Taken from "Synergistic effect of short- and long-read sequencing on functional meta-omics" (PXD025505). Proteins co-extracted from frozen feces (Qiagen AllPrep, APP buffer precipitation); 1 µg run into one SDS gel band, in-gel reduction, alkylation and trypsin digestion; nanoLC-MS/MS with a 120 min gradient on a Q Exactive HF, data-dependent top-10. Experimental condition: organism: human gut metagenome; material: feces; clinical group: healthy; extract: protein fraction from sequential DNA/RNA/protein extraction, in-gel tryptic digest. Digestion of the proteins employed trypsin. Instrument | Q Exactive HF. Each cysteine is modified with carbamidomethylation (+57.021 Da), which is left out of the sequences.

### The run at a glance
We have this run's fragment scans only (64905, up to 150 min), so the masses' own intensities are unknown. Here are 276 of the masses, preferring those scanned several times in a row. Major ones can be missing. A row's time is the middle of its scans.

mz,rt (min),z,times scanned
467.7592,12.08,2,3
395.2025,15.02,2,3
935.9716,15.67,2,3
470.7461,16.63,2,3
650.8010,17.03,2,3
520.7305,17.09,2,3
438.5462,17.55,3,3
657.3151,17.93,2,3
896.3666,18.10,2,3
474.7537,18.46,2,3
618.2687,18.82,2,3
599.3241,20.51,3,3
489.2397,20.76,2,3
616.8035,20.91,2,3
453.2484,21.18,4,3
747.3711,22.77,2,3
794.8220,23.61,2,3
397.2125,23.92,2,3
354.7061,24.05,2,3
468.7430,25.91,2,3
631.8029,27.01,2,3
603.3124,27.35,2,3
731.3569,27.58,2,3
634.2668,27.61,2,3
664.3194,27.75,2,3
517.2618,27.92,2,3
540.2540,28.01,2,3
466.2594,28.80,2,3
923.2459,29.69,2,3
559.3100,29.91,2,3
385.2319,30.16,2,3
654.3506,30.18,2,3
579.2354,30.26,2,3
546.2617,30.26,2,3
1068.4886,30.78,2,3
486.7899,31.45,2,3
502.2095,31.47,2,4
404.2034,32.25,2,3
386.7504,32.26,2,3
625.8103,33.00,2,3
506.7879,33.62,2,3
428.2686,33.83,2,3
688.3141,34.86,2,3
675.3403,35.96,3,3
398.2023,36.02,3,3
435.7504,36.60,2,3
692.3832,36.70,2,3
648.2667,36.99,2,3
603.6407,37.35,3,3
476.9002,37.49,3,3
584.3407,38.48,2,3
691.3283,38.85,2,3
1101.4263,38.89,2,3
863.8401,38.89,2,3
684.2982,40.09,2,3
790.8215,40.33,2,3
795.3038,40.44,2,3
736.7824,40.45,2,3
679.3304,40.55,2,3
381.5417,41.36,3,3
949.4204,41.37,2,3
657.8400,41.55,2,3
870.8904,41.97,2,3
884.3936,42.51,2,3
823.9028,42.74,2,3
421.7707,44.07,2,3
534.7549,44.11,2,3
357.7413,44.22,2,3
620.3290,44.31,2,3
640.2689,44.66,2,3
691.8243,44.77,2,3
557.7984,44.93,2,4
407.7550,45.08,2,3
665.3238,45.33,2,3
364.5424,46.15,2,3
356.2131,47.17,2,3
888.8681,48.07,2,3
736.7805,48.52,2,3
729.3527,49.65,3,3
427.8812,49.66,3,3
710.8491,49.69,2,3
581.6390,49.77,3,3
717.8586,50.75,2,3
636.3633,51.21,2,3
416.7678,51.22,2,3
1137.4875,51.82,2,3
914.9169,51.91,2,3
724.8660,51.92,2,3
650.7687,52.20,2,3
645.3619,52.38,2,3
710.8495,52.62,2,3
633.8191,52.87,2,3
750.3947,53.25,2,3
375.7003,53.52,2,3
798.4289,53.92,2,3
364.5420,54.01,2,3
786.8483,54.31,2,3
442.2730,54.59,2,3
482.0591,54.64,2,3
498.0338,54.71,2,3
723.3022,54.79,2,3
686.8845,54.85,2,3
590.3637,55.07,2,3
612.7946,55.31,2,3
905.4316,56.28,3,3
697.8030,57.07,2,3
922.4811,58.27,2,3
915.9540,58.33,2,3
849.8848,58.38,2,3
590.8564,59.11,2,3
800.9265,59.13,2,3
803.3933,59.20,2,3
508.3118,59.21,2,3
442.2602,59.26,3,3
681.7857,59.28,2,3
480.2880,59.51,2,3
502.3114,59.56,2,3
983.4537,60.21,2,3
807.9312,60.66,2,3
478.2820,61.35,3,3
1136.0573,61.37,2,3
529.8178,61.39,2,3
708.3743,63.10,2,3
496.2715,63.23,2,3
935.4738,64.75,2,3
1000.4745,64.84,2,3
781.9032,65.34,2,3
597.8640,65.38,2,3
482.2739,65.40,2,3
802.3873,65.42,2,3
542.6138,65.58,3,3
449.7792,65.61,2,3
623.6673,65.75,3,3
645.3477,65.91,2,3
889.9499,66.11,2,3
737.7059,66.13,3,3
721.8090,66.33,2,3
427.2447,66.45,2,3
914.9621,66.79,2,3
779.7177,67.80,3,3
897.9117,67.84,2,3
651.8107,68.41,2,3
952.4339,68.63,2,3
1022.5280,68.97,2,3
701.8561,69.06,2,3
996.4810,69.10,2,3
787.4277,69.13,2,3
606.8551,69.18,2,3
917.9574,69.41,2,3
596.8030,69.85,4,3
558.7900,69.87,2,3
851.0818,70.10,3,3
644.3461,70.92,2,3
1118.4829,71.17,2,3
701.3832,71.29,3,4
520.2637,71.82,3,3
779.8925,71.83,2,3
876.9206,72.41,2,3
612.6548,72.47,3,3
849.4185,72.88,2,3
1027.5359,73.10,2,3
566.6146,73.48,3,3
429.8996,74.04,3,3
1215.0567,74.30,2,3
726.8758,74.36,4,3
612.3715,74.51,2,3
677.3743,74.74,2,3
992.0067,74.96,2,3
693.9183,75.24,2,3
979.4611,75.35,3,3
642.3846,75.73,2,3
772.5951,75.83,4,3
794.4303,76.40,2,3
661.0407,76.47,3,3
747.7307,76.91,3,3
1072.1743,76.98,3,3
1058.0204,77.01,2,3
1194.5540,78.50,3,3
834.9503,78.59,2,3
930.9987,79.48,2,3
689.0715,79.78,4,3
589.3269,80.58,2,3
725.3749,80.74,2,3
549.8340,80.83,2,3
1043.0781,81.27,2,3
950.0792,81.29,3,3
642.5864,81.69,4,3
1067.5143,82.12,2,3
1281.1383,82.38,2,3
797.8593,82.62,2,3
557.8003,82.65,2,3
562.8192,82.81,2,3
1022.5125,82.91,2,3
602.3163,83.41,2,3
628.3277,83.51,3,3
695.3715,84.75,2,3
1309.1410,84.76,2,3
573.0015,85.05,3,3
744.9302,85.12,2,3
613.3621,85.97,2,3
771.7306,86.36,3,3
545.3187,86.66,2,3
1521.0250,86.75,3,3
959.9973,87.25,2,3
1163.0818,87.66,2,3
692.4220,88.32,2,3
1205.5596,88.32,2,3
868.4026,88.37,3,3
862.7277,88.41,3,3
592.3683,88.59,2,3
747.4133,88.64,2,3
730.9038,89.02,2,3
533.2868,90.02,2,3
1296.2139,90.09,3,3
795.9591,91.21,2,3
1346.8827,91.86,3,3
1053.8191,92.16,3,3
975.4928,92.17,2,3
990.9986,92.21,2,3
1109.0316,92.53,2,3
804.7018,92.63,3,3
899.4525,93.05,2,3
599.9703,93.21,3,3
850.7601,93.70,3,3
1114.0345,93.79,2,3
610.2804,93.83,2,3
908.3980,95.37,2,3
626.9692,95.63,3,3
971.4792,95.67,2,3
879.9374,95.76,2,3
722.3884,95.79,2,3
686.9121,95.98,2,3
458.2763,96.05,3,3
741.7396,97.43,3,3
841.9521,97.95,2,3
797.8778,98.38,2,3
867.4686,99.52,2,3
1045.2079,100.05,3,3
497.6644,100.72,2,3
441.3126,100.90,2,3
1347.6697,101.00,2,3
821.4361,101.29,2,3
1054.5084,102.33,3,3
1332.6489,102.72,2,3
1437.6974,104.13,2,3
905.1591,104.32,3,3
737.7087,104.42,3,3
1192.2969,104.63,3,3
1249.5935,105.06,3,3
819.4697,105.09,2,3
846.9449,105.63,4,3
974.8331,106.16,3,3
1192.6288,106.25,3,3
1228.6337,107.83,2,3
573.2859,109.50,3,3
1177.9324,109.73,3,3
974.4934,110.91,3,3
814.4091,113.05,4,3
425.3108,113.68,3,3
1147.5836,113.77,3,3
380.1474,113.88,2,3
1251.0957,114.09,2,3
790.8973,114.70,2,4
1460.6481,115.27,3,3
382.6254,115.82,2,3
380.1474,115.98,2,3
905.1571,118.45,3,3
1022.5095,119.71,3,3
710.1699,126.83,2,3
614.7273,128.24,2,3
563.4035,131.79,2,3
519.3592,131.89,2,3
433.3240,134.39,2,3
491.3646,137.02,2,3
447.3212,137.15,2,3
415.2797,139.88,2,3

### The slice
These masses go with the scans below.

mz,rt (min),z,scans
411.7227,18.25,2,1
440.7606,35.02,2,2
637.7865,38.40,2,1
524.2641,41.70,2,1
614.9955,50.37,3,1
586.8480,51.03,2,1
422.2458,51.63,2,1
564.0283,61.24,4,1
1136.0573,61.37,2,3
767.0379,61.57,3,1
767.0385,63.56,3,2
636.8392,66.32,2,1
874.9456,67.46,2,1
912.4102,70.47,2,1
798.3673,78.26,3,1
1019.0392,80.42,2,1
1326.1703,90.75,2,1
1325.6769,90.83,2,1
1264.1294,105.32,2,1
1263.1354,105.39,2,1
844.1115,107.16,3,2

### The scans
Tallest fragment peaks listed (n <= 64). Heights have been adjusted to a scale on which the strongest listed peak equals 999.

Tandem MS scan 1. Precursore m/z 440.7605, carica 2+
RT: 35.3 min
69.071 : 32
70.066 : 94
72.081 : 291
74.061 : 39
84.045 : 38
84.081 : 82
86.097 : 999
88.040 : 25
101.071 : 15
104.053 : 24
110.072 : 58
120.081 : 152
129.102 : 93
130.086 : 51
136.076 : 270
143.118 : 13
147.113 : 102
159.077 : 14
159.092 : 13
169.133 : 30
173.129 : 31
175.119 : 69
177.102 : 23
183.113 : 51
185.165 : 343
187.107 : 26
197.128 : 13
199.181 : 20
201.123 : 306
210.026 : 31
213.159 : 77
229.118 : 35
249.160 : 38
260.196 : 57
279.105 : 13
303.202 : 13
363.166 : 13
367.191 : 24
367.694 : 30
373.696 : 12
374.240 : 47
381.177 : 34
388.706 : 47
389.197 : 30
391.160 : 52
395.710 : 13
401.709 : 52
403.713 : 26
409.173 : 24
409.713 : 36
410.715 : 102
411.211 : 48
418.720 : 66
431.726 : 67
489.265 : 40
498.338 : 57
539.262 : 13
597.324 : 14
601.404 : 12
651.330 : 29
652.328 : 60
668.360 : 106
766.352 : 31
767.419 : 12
Putative peptide: LVASSYIK
Assignment confidence: fairly high
Other possibilities: nothing close
Matched peaks: 72.081 [immonium V] | 84.081 [immonium K-NH3] | 86.097 [immonium L/I] | 129.102 [y1-H2O] | 130.086 [y1-NH3] | 136.076 [immonium Y] | 147.113 [y1] | 159.077 [internal-AS] | 185.165 [a2] | 213.159 [b2] | 260.196 [y2] | 409.173 [internal-ASSY] | 597.324 [y5] | 651.330 [y6-NH3] | 668.360 [y6]

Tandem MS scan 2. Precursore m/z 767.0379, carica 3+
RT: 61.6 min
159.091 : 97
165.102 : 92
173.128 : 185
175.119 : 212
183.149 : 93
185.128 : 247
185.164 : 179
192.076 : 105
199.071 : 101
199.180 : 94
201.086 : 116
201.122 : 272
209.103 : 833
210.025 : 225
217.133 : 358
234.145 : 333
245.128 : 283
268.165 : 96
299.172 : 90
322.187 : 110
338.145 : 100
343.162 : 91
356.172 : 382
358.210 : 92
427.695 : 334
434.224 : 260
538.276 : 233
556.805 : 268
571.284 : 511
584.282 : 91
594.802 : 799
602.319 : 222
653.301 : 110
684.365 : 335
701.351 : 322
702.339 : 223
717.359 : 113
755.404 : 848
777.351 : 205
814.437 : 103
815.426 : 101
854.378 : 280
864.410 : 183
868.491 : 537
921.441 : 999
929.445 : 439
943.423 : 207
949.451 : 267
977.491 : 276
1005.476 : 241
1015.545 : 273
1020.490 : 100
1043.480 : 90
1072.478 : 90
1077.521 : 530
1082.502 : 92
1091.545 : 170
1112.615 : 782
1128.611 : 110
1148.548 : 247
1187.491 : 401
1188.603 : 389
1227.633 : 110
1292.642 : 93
Putative peptide: AHFS[+27.9949]ISNSAEDPFIAIHAESK
Assignment confidence: low
Other possibilities: AHFSIS[+27.9949]NSAEDPFIAIHAESK (very low); AHFSISNS[+27.9949]AEDPFIAIHAESK (very low)
Positional isomers that this scan does not fully resolve.
Matched peaks (top candidate): 173.128 [internal-IS-CO] | 185.128 [internal-IA] | 201.086 [internal-AE] | 201.122 [internal-IS] | 209.103 [b2] | 217.133 [internal-PF-CO] | 234.145 [y2] | 245.128 [internal-PF] | 322.187 [internal-AIH] | 338.145 [internal-HAE] | 356.172 [b3] | 358.210 [internal-PFI] | 427.695 [b8-H2O 2+] | 434.224 [y4] | 556.805 [y10 2+] | 571.284 [y5] | 584.282 [b5] | 653.301 [b6-H2O] | 684.365 [y6] | 755.404 [y7] | 854.378 [b8-H2O] | 868.491 [y8] | 943.423 [b9] | 1015.545 [y9] | 1072.478 [b10] | 1112.615 [y10] | 1187.491 [b11] | 1227.633 [y11]

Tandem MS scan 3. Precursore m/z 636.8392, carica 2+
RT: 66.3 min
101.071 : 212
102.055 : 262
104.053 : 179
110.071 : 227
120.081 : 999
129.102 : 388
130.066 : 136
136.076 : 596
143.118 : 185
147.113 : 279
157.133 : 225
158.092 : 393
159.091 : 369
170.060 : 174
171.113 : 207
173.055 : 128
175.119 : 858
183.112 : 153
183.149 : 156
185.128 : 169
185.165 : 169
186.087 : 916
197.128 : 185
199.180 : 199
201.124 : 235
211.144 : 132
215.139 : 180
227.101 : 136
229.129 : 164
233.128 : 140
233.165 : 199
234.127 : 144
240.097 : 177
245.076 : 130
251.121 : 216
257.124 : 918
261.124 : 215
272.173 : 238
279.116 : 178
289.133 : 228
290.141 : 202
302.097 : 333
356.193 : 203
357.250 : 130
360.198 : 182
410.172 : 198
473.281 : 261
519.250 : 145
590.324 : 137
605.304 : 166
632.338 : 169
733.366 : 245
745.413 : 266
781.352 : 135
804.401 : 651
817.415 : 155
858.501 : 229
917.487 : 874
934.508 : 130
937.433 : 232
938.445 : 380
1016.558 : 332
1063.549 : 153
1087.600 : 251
Putative peptide: NAAVLAQALMDR
Assignment confidence: high
Other possibilities: nothing close
Matched peaks: 101.071 [immonium Q] | 104.053 [immonium M] | 158.092 [a2] | 175.119 [y1] | 186.087 [b2] | 229.129 [a3] | 240.097 [b3-NH3] | 257.124 [b3] | 356.193 [b4] | 605.304 [y5] | 733.366 [y6] | 804.401 [y7] | 917.487 [y8] | 1016.558 [y9] | 1087.600 [y10]

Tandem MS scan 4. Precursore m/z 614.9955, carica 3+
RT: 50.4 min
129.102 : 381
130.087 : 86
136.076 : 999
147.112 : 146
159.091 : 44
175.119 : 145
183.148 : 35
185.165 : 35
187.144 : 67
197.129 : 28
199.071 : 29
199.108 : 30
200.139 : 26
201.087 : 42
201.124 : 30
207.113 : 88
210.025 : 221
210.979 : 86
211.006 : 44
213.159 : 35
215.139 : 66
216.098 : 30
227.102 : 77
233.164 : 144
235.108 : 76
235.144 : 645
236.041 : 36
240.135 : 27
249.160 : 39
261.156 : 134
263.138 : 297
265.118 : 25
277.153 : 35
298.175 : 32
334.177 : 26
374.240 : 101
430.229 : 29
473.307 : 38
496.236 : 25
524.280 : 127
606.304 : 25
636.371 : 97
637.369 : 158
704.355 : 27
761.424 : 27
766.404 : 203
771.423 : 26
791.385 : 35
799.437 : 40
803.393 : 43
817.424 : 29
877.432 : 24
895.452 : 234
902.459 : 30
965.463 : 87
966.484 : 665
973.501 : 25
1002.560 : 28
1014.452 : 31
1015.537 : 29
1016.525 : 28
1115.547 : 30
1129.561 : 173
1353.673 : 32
Putative peptide: VYVKPEEGAAYYVINK
Assignment confidence: high
Other possibilities: nothing close
Matched peaks: 129.102 [y1-H2O] | 130.087 [y1-NH3] | 136.076 [immonium Y] | 147.112 [y1] | 235.144 [a2] | 261.156 [y2] | 263.138 [b2] | 374.240 [y3] | 473.307 [y4] | 636.371 [y5] | 799.437 [y6] | 902.459 [b8] | 973.501 [b9] | 1353.673 [y12]
Looks chimeric with: VYAEELSYVR (2+, m/z 614.81): 175.119 [y1] | 334.177 [b3] | 524.280 [y4] | 637.369 [y5] | 766.404 [y6] | 895.452 [y7] | 966.484 [y8]

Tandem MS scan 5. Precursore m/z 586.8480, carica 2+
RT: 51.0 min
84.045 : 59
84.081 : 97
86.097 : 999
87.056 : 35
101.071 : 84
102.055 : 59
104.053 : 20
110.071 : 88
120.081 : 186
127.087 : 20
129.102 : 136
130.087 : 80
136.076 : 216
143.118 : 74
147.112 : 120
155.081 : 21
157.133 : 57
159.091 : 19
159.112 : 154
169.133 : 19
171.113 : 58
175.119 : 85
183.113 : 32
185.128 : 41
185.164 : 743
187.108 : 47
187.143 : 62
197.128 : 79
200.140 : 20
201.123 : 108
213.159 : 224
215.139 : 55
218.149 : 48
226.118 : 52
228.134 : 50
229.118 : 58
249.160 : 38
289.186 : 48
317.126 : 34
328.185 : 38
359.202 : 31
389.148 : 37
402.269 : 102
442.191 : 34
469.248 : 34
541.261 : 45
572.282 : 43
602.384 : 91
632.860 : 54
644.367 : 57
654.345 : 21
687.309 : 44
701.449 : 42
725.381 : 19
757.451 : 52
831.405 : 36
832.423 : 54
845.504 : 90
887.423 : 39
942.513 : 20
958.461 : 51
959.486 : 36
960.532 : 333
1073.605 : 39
Putative peptide: VLDGSVTVLAAK
Assignment confidence: high
Other possibilities: nothing close
Matched peaks: 84.081 [immonium K-NH3] | 86.097 [immonium L/I] | 129.102 [y1-H2O] | 130.087 [y1-NH3] | 147.112 [y1] | 157.133 [internal-LA-CO] | 159.112 [internal-SV-CO] | 185.128 [internal-LA] | 185.164 [a2] | 187.108 [internal-SV] | 200.140 [y2-H2O] | 201.123 [y2-NH3] | 213.159 [b2] | 218.149 [y2] | 229.118 [internal-LD] | 289.186 [y3] | 328.185 [b3] | 402.269 [y4] | 602.384 [y6] | 654.345 [b7-H2O] | 701.449 [y7] | 845.504 [y9] | 942.513 [y10-H2O] | 960.532 [y10] | 1073.605 [y11]

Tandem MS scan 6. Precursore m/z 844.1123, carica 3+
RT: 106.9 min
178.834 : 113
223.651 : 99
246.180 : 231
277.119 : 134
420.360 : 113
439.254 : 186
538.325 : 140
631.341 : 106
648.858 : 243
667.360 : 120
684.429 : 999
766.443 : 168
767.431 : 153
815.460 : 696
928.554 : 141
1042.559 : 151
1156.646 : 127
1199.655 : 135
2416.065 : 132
Putative peptide: AGKPAIEVFEEAMNNIMPVLEVK selected as M+1
Assignment confidence: fairly high
Other possibilities: nothing close
Matched peaks: 246.180 [y2] | 277.119 [internal-FE] | 439.254 [internal-PVLE] | 538.325 [b6] | 684.429 [y6] | 766.443 [b8] | 815.460 [y7] | 928.554 [y8] | 1042.559 [b10] | 1156.646 [y10]

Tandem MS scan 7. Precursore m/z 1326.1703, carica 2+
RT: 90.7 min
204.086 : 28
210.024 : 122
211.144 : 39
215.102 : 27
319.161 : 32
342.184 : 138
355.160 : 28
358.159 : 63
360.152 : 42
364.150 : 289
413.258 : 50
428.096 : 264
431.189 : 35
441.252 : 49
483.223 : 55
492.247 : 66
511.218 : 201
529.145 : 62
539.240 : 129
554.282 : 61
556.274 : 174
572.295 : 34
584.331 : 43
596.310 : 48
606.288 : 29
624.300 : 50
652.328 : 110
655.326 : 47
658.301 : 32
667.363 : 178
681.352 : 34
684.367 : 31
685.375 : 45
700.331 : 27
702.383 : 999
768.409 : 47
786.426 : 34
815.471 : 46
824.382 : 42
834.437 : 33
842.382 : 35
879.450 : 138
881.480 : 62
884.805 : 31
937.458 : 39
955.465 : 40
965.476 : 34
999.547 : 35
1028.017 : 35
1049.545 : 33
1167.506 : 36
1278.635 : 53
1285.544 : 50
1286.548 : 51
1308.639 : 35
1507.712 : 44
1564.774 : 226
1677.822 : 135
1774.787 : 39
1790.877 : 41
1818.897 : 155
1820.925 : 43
Putative peptide: ALADTDATTIIGGGDSAAAVNILGYGDK selected as M+1
Assignment confidence: fairly high
Other possibilities: nothing close
Matched peaks: 319.161 [y3] | 539.240 [y5] | 652.328 [y6] | 658.301 [b7] | 842.382 [b9-H2O] | 879.450 [y8] | 955.465 [b10-H2O] | 1049.545 [y10] | 1278.635 [y13] | 1507.712 [y16] | 1564.774 [y17] | 1677.822 [y18]

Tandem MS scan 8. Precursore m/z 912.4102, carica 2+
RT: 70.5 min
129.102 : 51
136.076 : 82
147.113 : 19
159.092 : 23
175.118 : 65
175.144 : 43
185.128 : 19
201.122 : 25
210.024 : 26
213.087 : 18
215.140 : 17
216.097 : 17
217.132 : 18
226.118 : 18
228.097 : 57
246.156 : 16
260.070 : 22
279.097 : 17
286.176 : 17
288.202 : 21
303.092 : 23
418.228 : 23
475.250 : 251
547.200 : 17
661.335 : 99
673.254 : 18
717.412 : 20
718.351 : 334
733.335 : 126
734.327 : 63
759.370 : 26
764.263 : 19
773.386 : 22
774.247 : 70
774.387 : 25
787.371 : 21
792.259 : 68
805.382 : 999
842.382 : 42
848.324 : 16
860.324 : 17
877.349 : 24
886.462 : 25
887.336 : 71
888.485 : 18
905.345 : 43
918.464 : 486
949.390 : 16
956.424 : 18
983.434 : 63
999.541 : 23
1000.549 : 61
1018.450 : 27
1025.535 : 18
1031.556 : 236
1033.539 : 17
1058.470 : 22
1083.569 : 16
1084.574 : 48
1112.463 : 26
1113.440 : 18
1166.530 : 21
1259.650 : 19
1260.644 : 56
Putative peptide: unidentified

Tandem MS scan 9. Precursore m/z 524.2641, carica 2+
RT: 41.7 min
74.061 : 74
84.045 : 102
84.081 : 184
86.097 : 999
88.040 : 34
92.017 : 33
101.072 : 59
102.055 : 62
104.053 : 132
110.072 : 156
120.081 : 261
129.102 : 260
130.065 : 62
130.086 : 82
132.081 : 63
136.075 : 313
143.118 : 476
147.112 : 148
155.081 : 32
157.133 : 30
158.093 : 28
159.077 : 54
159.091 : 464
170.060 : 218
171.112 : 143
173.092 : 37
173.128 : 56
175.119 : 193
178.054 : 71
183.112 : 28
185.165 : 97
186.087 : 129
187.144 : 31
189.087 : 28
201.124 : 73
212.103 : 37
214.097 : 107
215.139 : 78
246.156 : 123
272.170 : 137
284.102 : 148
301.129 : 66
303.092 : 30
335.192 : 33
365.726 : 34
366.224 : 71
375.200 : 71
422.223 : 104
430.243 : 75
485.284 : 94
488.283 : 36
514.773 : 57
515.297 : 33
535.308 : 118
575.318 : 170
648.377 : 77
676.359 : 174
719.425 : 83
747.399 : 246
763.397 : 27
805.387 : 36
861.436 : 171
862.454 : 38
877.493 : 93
Putative peptide: WNATSLEAR
Assignment confidence: high
Other possibilities: nothing close
Matched peaks: 74.061 [immonium T] | 84.045 [immonium E-H2O] | 86.097 [immonium L/I] | 102.055 [immonium E] | 158.093 [y1-NH3] | 159.091 [immonium W] | 175.119 [y1] | 246.156 [y2] | 284.102 [b2-NH3] | 301.129 [b2] | 375.200 [y3] | 422.223 [y8-H2O 2+] | 488.283 [y4] | 575.318 [y5] | 676.359 [y6] | 747.399 [y7] | 861.436 [y8]
Looks chimeric with: GLGTAIISTSK (2+, m/z 524.31): 147.112 [y1] | 171.112 [b2] | 335.192 [y3] | 535.308 [y5] | 719.425 [y7] | 877.493 [y9]

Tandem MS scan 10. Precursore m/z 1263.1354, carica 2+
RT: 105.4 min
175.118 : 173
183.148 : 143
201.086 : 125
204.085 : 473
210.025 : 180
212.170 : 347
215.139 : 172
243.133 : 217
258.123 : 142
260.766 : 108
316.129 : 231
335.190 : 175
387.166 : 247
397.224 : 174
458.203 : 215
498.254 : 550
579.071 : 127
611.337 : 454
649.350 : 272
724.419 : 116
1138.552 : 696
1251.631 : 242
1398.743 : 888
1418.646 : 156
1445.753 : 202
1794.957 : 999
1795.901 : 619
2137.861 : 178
Putative peptide: IAWEACPWLFLGNDQIIYSTK
Assignment confidence: fairly high
Other possibilities: nothing close
Matched peaks: 201.086 [internal-EA] | 258.123 [internal-AW] | 316.129 [internal-WE] | 335.190 [y3] | 387.166 [internal-AWE] | 397.224 [internal-PWL] | 458.203 [internal-AWEA] | 498.254 [y4] | 611.337 [y5] | 724.419 [y6] | 1138.552 [y10] | 1794.957 [y15]

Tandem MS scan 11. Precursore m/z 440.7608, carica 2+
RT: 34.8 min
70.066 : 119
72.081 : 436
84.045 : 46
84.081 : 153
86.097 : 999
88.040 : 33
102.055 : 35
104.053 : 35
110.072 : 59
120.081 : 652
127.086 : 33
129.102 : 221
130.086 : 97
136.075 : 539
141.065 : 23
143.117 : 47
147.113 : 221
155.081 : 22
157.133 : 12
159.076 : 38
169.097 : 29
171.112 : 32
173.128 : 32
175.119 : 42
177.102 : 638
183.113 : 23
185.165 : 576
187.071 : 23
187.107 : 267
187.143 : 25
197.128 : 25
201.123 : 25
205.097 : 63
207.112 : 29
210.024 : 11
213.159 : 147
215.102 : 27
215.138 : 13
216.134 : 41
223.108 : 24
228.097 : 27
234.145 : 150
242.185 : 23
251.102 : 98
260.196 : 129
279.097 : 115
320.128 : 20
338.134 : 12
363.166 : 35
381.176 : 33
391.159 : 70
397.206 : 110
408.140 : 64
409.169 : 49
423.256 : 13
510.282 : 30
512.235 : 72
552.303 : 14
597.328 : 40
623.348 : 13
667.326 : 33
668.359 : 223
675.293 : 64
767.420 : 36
Same precursor as scan 1. Shared peaks include scan 1's b2, y1, y2, y5 and y6.
Putative peptide: LVASSYIK
Assignment confidence: high
Other possibilities: nothing close
Matched peaks: 72.081 [immonium V] | 84.081 [immonium K-NH3] | 86.097 [immonium L/I] | 129.102 [y1-H2O] | 130.086 [y1-NH3] | 136.075 [immonium Y] | 141.065 [internal-AS-H2O] | 143.117 [internal-VA-CO] | 147.113 [y1] | 159.076 [internal-AS] | 171.112 [internal-VA] | 185.165 [a2] | 213.159 [b2] | 223.108 [internal-SY-CO] | 242.185 [y2-H2O] | 251.102 [internal-SY] | 260.196 [y2] | 338.134 [internal-SSY] | 409.169 [internal-ASSY] | 423.256 [y3] | 510.282 [y4] | 597.328 [y5] | 668.359 [y6] | 767.420 [y7]

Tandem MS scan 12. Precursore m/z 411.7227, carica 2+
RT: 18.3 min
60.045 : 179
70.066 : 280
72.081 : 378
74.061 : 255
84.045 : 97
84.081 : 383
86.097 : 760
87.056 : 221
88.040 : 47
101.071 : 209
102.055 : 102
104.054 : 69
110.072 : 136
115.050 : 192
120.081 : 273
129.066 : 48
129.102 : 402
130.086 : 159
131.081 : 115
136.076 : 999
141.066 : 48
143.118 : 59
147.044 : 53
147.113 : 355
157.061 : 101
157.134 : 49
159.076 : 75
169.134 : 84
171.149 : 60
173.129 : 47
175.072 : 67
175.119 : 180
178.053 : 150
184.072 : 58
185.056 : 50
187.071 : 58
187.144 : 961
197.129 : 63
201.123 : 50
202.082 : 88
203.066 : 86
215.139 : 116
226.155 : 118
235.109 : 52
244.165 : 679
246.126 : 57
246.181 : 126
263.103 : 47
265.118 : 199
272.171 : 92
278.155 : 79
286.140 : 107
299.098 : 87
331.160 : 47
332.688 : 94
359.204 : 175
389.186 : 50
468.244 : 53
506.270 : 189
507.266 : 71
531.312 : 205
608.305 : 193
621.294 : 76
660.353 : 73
Putative peptide: TLTTQMK
Assignment confidence: low
Other possibilities: nothing close
Matched peaks: 74.061 [a1] | 84.045 [immonium Q-NH3] | 84.081 [immonium K-NH3] | 86.097 [immonium L/I] | 101.071 [immonium Q] | 104.054 [immonium M] | 129.102 [y1-H2O] | 130.086 [y1-NH3] | 147.113 [y1] | 187.144 [a2] | 197.129 [b2-H2O] | 215.139 [b2] | 278.155 [y2] | 331.160 [internal-TTQ] | 389.186 [y3-NH3] | 507.266 [y4] | 608.305 [y5]

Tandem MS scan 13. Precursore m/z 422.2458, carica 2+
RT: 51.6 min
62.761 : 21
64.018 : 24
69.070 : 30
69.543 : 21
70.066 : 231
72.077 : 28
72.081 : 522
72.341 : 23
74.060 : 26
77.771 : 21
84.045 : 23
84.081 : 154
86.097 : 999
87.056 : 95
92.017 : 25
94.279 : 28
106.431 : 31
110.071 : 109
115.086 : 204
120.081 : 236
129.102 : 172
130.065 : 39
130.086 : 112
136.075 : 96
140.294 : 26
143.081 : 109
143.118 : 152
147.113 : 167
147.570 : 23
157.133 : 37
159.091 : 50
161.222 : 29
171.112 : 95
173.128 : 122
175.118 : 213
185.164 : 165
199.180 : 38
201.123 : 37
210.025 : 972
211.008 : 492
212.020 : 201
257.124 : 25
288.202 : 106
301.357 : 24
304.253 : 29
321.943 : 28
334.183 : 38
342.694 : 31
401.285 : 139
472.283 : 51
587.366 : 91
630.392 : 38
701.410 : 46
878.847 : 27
Putative peptide: AANWLLR
Assignment confidence: high
Other possibilities: nothing close
Matched peaks: 86.097 [immonium L/I] | 87.056 [immonium N] | 115.086 [a2] | 143.081 [b2] | 159.091 [immonium W] | 175.118 [y1] | 257.124 [b3] | 288.202 [y2] | 342.694 [y5-NH3 2+] | 401.285 [y3] | 587.366 [y4] | 701.410 [y5]

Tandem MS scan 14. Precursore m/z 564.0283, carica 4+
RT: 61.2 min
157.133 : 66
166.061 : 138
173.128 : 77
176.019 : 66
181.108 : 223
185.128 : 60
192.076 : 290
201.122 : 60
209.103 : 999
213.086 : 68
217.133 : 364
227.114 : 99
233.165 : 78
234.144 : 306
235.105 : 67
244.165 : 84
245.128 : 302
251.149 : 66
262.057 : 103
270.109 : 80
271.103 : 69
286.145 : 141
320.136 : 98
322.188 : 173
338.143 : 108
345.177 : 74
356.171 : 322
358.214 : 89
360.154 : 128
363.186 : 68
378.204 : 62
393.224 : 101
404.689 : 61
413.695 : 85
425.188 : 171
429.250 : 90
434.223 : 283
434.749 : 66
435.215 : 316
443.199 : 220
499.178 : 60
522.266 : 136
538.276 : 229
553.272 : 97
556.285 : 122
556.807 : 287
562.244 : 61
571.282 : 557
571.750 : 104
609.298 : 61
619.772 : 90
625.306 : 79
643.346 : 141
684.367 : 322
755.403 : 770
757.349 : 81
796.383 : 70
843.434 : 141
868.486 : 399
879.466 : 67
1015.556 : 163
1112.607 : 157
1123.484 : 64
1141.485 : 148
Putative peptide: unassigned

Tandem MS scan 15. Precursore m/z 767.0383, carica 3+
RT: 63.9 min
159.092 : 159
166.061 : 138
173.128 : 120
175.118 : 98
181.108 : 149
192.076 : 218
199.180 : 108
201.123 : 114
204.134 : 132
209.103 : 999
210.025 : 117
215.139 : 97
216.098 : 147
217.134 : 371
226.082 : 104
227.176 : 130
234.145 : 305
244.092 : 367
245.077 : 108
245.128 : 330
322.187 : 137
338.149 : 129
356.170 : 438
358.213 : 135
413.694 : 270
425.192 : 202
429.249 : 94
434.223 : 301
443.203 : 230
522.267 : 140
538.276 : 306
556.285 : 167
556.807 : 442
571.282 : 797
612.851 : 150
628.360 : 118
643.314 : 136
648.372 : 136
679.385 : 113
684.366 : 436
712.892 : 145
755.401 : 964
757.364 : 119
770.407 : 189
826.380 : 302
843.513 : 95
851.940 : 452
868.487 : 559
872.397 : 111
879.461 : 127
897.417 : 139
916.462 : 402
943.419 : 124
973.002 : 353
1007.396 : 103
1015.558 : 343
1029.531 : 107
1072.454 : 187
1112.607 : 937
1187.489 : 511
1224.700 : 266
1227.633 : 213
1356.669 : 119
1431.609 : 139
Putative peptide: AHFSISNS[+27.9949]AEDPFIAIHAESK
Assignment confidence: medium
Other possibilities: nothing close
Matched peaks: 173.128 [internal-SI-CO] | 181.108 [a2] | 201.123 [internal-SI] | 209.103 [b2] | 217.134 [internal-PF-CO] | 234.145 [y2] | 245.077 [internal-ED] | 245.128 [internal-PF] | 322.187 [internal-AIH] | 356.170 [b3] | 358.213 [internal-PFI] | 425.192 [b4-H2O] | 429.249 [internal-PFIA] | 434.223 [y4] | 443.203 [b4] | 538.276 [b5-H2O] | 556.285 [b5] | 556.807 [y10 2+] | 571.282 [y5] | 643.314 [b6] | 684.366 [y6] | 755.401 [y7] | 757.364 [b7] | 868.487 [y8] | 872.397 [b8] | 943.419 [b9] | 1015.558 [y9] | 1072.454 [b10] | 1112.607 [y10] | 1187.489 [b11] | 1227.633 [y11] | 1356.669 [y12] | 1431.609 [b13]

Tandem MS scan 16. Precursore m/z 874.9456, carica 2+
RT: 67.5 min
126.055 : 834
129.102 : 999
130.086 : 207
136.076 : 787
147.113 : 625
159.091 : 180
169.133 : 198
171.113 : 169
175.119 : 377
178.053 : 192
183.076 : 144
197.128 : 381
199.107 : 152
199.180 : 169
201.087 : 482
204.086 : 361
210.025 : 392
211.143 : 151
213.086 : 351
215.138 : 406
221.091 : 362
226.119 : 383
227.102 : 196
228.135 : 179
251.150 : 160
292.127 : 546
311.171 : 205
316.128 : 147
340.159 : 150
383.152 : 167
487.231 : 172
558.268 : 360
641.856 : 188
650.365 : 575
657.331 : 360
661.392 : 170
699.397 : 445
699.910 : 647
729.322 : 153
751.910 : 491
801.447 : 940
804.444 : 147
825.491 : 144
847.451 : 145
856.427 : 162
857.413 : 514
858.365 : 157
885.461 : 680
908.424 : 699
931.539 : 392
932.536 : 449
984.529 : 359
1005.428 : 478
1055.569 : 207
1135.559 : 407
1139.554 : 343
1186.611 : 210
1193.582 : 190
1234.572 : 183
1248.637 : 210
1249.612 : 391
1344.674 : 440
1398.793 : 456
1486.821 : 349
Putative peptide: YGALGTMAVGEGGPELVK
Assignment confidence: high
Other possibilities: nothing close
Matched peaks: 129.102 [y1-H2O] | 130.086 [y1-NH3] | 136.076 [immonium Y] | 147.113 [y1] | 221.091 [b2] | 292.127 [b3] | 699.397 [y7] | 885.461 [y9] | 984.529 [y10] | 1055.569 [y11] | 1186.611 [y12] | 1344.674 [y14]

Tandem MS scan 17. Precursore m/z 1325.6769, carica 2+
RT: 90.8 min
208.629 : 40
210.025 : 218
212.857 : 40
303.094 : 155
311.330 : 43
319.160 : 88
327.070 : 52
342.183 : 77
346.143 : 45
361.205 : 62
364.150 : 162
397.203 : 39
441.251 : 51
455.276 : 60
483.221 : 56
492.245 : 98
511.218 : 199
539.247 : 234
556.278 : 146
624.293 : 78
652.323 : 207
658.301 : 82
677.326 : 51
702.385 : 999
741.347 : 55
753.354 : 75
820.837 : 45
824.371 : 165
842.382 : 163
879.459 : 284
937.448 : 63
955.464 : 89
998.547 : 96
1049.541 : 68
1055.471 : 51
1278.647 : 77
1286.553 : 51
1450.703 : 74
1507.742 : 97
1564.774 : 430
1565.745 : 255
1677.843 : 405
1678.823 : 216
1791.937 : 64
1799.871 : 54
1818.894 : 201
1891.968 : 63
Putative peptide: ALADTDATTIIGGGDSAAAVNILGYGDK
Assignment confidence: fairly high
Other possibilities: nothing close
Matched peaks: 319.160 [y3] | 539.247 [y5] | 652.323 [y6] | 658.301 [b7] | 741.347 [b8-H2O] | 842.382 [b9-H2O] | 879.459 [y8] | 955.464 [b10-H2O] | 1278.647 [y13] | 1450.703 [y15] | 1507.742 [y16] | 1564.774 [y17] | 1677.843 [y18] | 1891.968 [y20]

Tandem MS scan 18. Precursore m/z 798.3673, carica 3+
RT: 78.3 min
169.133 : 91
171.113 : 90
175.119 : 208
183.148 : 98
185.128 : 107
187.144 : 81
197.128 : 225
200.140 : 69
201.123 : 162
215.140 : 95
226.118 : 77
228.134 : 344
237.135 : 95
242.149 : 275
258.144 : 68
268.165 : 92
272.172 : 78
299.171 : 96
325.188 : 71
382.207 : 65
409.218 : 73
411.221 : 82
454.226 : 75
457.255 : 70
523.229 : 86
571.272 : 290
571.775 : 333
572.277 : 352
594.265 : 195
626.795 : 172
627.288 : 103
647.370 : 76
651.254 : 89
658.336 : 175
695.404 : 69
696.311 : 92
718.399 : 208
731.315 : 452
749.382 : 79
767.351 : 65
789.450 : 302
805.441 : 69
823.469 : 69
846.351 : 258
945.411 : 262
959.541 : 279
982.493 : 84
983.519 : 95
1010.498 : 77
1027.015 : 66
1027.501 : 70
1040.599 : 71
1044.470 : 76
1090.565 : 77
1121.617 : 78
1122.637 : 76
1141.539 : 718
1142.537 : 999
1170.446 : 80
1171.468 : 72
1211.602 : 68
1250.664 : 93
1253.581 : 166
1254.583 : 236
Putative peptide: HIDCGIAECNMMGIAAGLATTGK selected as M+2
Assignment confidence: fairly high
Other possibilities: HIDCGIAECN[+0.9840]MMGIAAGLATTGK selected as M+1 (very low)
The extra dalton could be deamidation or an isotope peak.
Matched peaks (top candidate): 647.370 [y7] | 651.254 [b11 2+] | 696.311 [b6] | 718.399 [y8] | 767.351 [b7] | 789.450 [y9] | 959.541 [y11] | 1170.446 [b10]

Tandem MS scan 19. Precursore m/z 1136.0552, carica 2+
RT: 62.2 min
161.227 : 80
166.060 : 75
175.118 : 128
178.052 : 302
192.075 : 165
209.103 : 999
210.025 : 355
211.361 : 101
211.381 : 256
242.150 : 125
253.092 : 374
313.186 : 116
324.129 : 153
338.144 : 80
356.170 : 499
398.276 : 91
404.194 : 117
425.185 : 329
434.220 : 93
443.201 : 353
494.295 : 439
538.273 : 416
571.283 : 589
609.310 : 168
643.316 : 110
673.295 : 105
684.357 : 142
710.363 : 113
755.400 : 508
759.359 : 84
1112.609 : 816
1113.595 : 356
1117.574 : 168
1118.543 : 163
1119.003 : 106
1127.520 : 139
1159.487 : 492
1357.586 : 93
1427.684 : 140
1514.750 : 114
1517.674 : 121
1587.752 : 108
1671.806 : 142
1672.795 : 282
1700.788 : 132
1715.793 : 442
Putative peptide: AHFSISNSAEDPFIAIHAESK
Assignment confidence: high
Other possibilities: nothing close
Matched peaks: 209.103 [b2] | 338.144 [internal-HAE] | 356.170 [b3] | 425.185 [b4-H2O] | 434.220 [y4] | 443.201 [b4] | 538.273 [b5-H2O] | 571.283 [y5] | 643.316 [b6] | 684.357 [y6] | 755.400 [y7] | 1112.609 [y10] | 1127.520 [parent-NH3 2+] | 1159.487 [b11] | 1427.684 [y13] | 1514.750 [y14] | 1587.752 [b15] | 1700.788 [b16] | 1715.793 [y16]

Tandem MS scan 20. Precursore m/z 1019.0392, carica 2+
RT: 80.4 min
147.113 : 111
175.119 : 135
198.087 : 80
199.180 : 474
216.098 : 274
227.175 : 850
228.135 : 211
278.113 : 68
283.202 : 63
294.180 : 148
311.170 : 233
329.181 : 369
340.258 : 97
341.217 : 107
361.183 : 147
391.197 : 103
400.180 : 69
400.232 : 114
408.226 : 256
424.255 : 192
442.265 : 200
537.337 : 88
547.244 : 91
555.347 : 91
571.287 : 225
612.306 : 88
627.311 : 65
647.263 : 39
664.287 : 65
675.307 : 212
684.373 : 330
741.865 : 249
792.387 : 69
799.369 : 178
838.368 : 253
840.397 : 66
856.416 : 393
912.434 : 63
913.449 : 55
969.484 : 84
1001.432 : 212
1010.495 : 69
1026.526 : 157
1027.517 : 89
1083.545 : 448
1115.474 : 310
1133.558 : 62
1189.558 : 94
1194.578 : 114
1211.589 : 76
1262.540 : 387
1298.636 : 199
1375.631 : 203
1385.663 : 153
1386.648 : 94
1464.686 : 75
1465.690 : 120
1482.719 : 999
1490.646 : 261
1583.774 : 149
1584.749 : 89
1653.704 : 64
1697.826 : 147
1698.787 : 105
Putative peptide: ILINTPSSQGGIGDLYNFK
Assignment confidence: high
Other possibilities: nothing close
Matched peaks: 147.113 [y1] | 198.087 [internal-NT-H2O] | 199.180 [a2] | 216.098 [internal-NT] | 227.175 [b2] | 228.135 [internal-IN] | 278.113 [internal-YN] | 294.180 [y2] | 311.170 [internal-INT-H2O] | 329.181 [internal-INT] | 340.258 [b3] | 341.217 [internal-LIN] | 391.197 [y3-NH3] | 400.180 [internal-NTPS] | 408.226 [y3] | 442.265 [internal-LINT] | 537.337 [b5-H2O] | 555.347 [b5] | 571.287 [y4] | 684.373 [y5] | 741.865 [y14 2+] | 792.387 [y15 2+] | 840.397 [y16-H2O 2+] | 856.416 [y7] | 1026.526 [y9] | 1083.545 [y10] | 1194.578 [y11-NH3] | 1211.589 [y11] | 1298.636 [y12] | 1385.663 [y13] | 1464.686 [y14-H2O] | 1465.690 [y14-NH3] | 1482.719 [y14] | 1583.774 [y15] | 1697.826 [y16]
Looks chimeric with: LGTNYDLFNYYGAADADR (2+, m/z 1019.96): 175.119 [y1] | 361.183 [y3] | 547.244 [y5] | 675.307 [y7] | 838.368 [y8] | 1001.432 [y9] | 1115.474 [y10] | 1262.540 [y11] | 1375.631 [y12] | 1490.646 [y13]

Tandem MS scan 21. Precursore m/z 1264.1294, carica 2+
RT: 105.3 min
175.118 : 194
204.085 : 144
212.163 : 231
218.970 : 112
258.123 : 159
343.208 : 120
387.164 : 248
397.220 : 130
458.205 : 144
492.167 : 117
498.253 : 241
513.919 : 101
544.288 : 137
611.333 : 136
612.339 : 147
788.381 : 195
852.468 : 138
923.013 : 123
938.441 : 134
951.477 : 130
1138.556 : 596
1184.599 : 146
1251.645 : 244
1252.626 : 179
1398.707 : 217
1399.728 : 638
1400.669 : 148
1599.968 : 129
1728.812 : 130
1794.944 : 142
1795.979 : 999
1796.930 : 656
Putative peptide: IAWEACPWLFLGNDQIIYSTK selected as M+2
Assignment confidence: fairly high
Other possibilities: nothing close
Matched peaks: 343.208 [a3] | 387.164 [internal-AWE] | 397.220 [internal-PWL] | 498.253 [y4] | 544.288 [internal-PWLF] | 611.333 [y5] | 612.339 [y5 iso1] | 852.468 [y7] | 1138.556 [y10] | 1251.645 [y11] | 1398.707 [y12] | 1794.944 [y15]

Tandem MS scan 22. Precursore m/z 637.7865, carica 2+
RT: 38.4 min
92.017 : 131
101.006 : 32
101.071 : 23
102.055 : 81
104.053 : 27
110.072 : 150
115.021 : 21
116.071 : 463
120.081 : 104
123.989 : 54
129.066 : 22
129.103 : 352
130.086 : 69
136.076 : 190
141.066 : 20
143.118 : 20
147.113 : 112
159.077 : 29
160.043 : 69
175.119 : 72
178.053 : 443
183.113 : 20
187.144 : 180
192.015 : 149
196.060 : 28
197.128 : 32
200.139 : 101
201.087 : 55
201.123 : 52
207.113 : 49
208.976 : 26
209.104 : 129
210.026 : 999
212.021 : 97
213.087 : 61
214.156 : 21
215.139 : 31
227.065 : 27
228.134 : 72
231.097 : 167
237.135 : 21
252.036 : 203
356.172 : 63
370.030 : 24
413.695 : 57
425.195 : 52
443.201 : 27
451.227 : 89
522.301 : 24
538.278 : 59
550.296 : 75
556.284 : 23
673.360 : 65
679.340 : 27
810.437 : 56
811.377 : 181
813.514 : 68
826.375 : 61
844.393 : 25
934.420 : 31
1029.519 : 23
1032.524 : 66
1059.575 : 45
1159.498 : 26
Relative to scan 19, the neutral mass is about 996.54 Da lighter. Shared peaks include scan 19's b2, b3, b4 and b11. Shifted by that mass: that scan's y10 to 116.071 (y1 here).
Putative peptide: AHFSISNSAEDP
Assignment confidence: high
Other possibilities: nothing close
Matched peaks: 102.055 [immonium E] | 110.072 [immonium H] | 116.071 [y1] | 120.081 [immonium F] | 209.104 [b2] | 213.087 [y2-H2O] | 231.097 [y2] | 356.172 [b3] | 413.695 [b8-H2O 2+] | 425.195 [b4-H2O] | 443.201 [b4] | 538.278 [b5-H2O] | 556.284 [b5] | 826.375 [b8-H2O] | 844.393 [b8] | 1159.498 [b11]

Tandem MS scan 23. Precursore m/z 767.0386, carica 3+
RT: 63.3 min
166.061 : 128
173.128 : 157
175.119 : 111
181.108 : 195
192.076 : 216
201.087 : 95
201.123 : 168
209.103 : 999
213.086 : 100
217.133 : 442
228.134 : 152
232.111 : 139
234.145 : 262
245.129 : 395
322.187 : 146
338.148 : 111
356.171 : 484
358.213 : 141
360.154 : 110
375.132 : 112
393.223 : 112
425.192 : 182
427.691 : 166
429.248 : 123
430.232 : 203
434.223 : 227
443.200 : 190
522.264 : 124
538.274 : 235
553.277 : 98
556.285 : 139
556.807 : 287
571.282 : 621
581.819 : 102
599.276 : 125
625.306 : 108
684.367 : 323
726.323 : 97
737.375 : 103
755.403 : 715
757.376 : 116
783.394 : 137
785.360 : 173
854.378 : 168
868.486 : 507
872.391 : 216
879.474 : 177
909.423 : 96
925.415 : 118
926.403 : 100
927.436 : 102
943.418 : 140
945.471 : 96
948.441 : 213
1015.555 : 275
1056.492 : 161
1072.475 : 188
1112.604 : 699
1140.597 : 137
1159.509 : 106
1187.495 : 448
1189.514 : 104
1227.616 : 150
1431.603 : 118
Putative peptide: AHFSISNS[+27.9949]AEDPFIAIHAESK
Assignment confidence: low
Other possibilities: AHFSIS[+27.9949]NSAEDPFIAIHAESK (low)
Positional isomers that this scan does not fully resolve.
Matched peaks (top candidate): 173.128 [internal-SI-CO] | 181.108 [a2] | 201.087 [internal-AE] | 201.123 [internal-SI] | 209.103 [b2] | 213.086 [internal-DP] | 217.133 [internal-PF-CO] | 234.145 [y2] | 245.129 [internal-PF] | 322.187 [internal-AIH] | 338.148 [internal-HAE] | 356.171 [b3] | 358.213 [internal-PFI] | 360.154 [internal-DPF] | 393.223 [internal-AIHA] | 425.192 [b4-H2O] | 427.691 [b8-H2O 2+] | 429.248 [internal-PFIA] | 434.223 [y4] | 443.200 [b4] | 538.274 [b5-H2O] | 553.277 [y5-H2O] | 556.285 [b5] | 556.807 [y10 2+] | 571.282 [y5] | 625.306 [b6-H2O] | 684.367 [y6] | 755.403 [y7] | 854.378 [b8-H2O] | 868.486 [y8] | 872.391 [b8] | 925.415 [b9-H2O] | 926.403 [b9-NH3] | 943.418 [b9] | 1015.555 [y9] | 1072.475 [b10] | 1112.604 [y10] | 1187.495 [b11] | 1431.603 [b13]

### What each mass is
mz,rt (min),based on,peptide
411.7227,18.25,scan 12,TLTTQMK (uncertain)
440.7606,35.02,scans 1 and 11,LVASSYIK
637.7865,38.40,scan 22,AHFSISNSAEDP
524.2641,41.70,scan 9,WNATSLEAR
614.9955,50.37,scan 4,VYVKPEEGAAYYVINK
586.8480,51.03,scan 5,VLDGSVTVLAAK
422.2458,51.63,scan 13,AANWLLR
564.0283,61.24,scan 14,unknown
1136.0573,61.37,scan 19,AHFSISNSAEDPFIAIHAESK
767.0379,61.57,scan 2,AHFS[+27.9949]ISNSAEDPFIAIHAESK (site uncertain)
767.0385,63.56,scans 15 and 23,AHFSISNS[+27.9949]AEDPFIAIHAESK (uncertain)
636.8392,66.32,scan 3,NAAVLAQALMDR
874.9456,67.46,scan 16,YGALGTMAVGEGGPELVK
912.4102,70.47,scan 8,unknown
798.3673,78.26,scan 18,HIDCGIAECNMMGIAAGLATTGK selected as M+2
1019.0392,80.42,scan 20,ILINTPSSQGGIGDLYNFK
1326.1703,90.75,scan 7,ALADTDATTIIGGGDSAAAVNILGYGDK selected as M+1
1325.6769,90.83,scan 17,ALADTDATTIIGGGDSAAAVNILGYGDK
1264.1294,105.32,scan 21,IAWEACPWLFLGNDQIIYSTK selected as M+2
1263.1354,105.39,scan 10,IAWEACPWLFLGNDQIIYSTK
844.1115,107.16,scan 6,AGKPAIEVFEEAMNNIMPVLEVK selected as M+1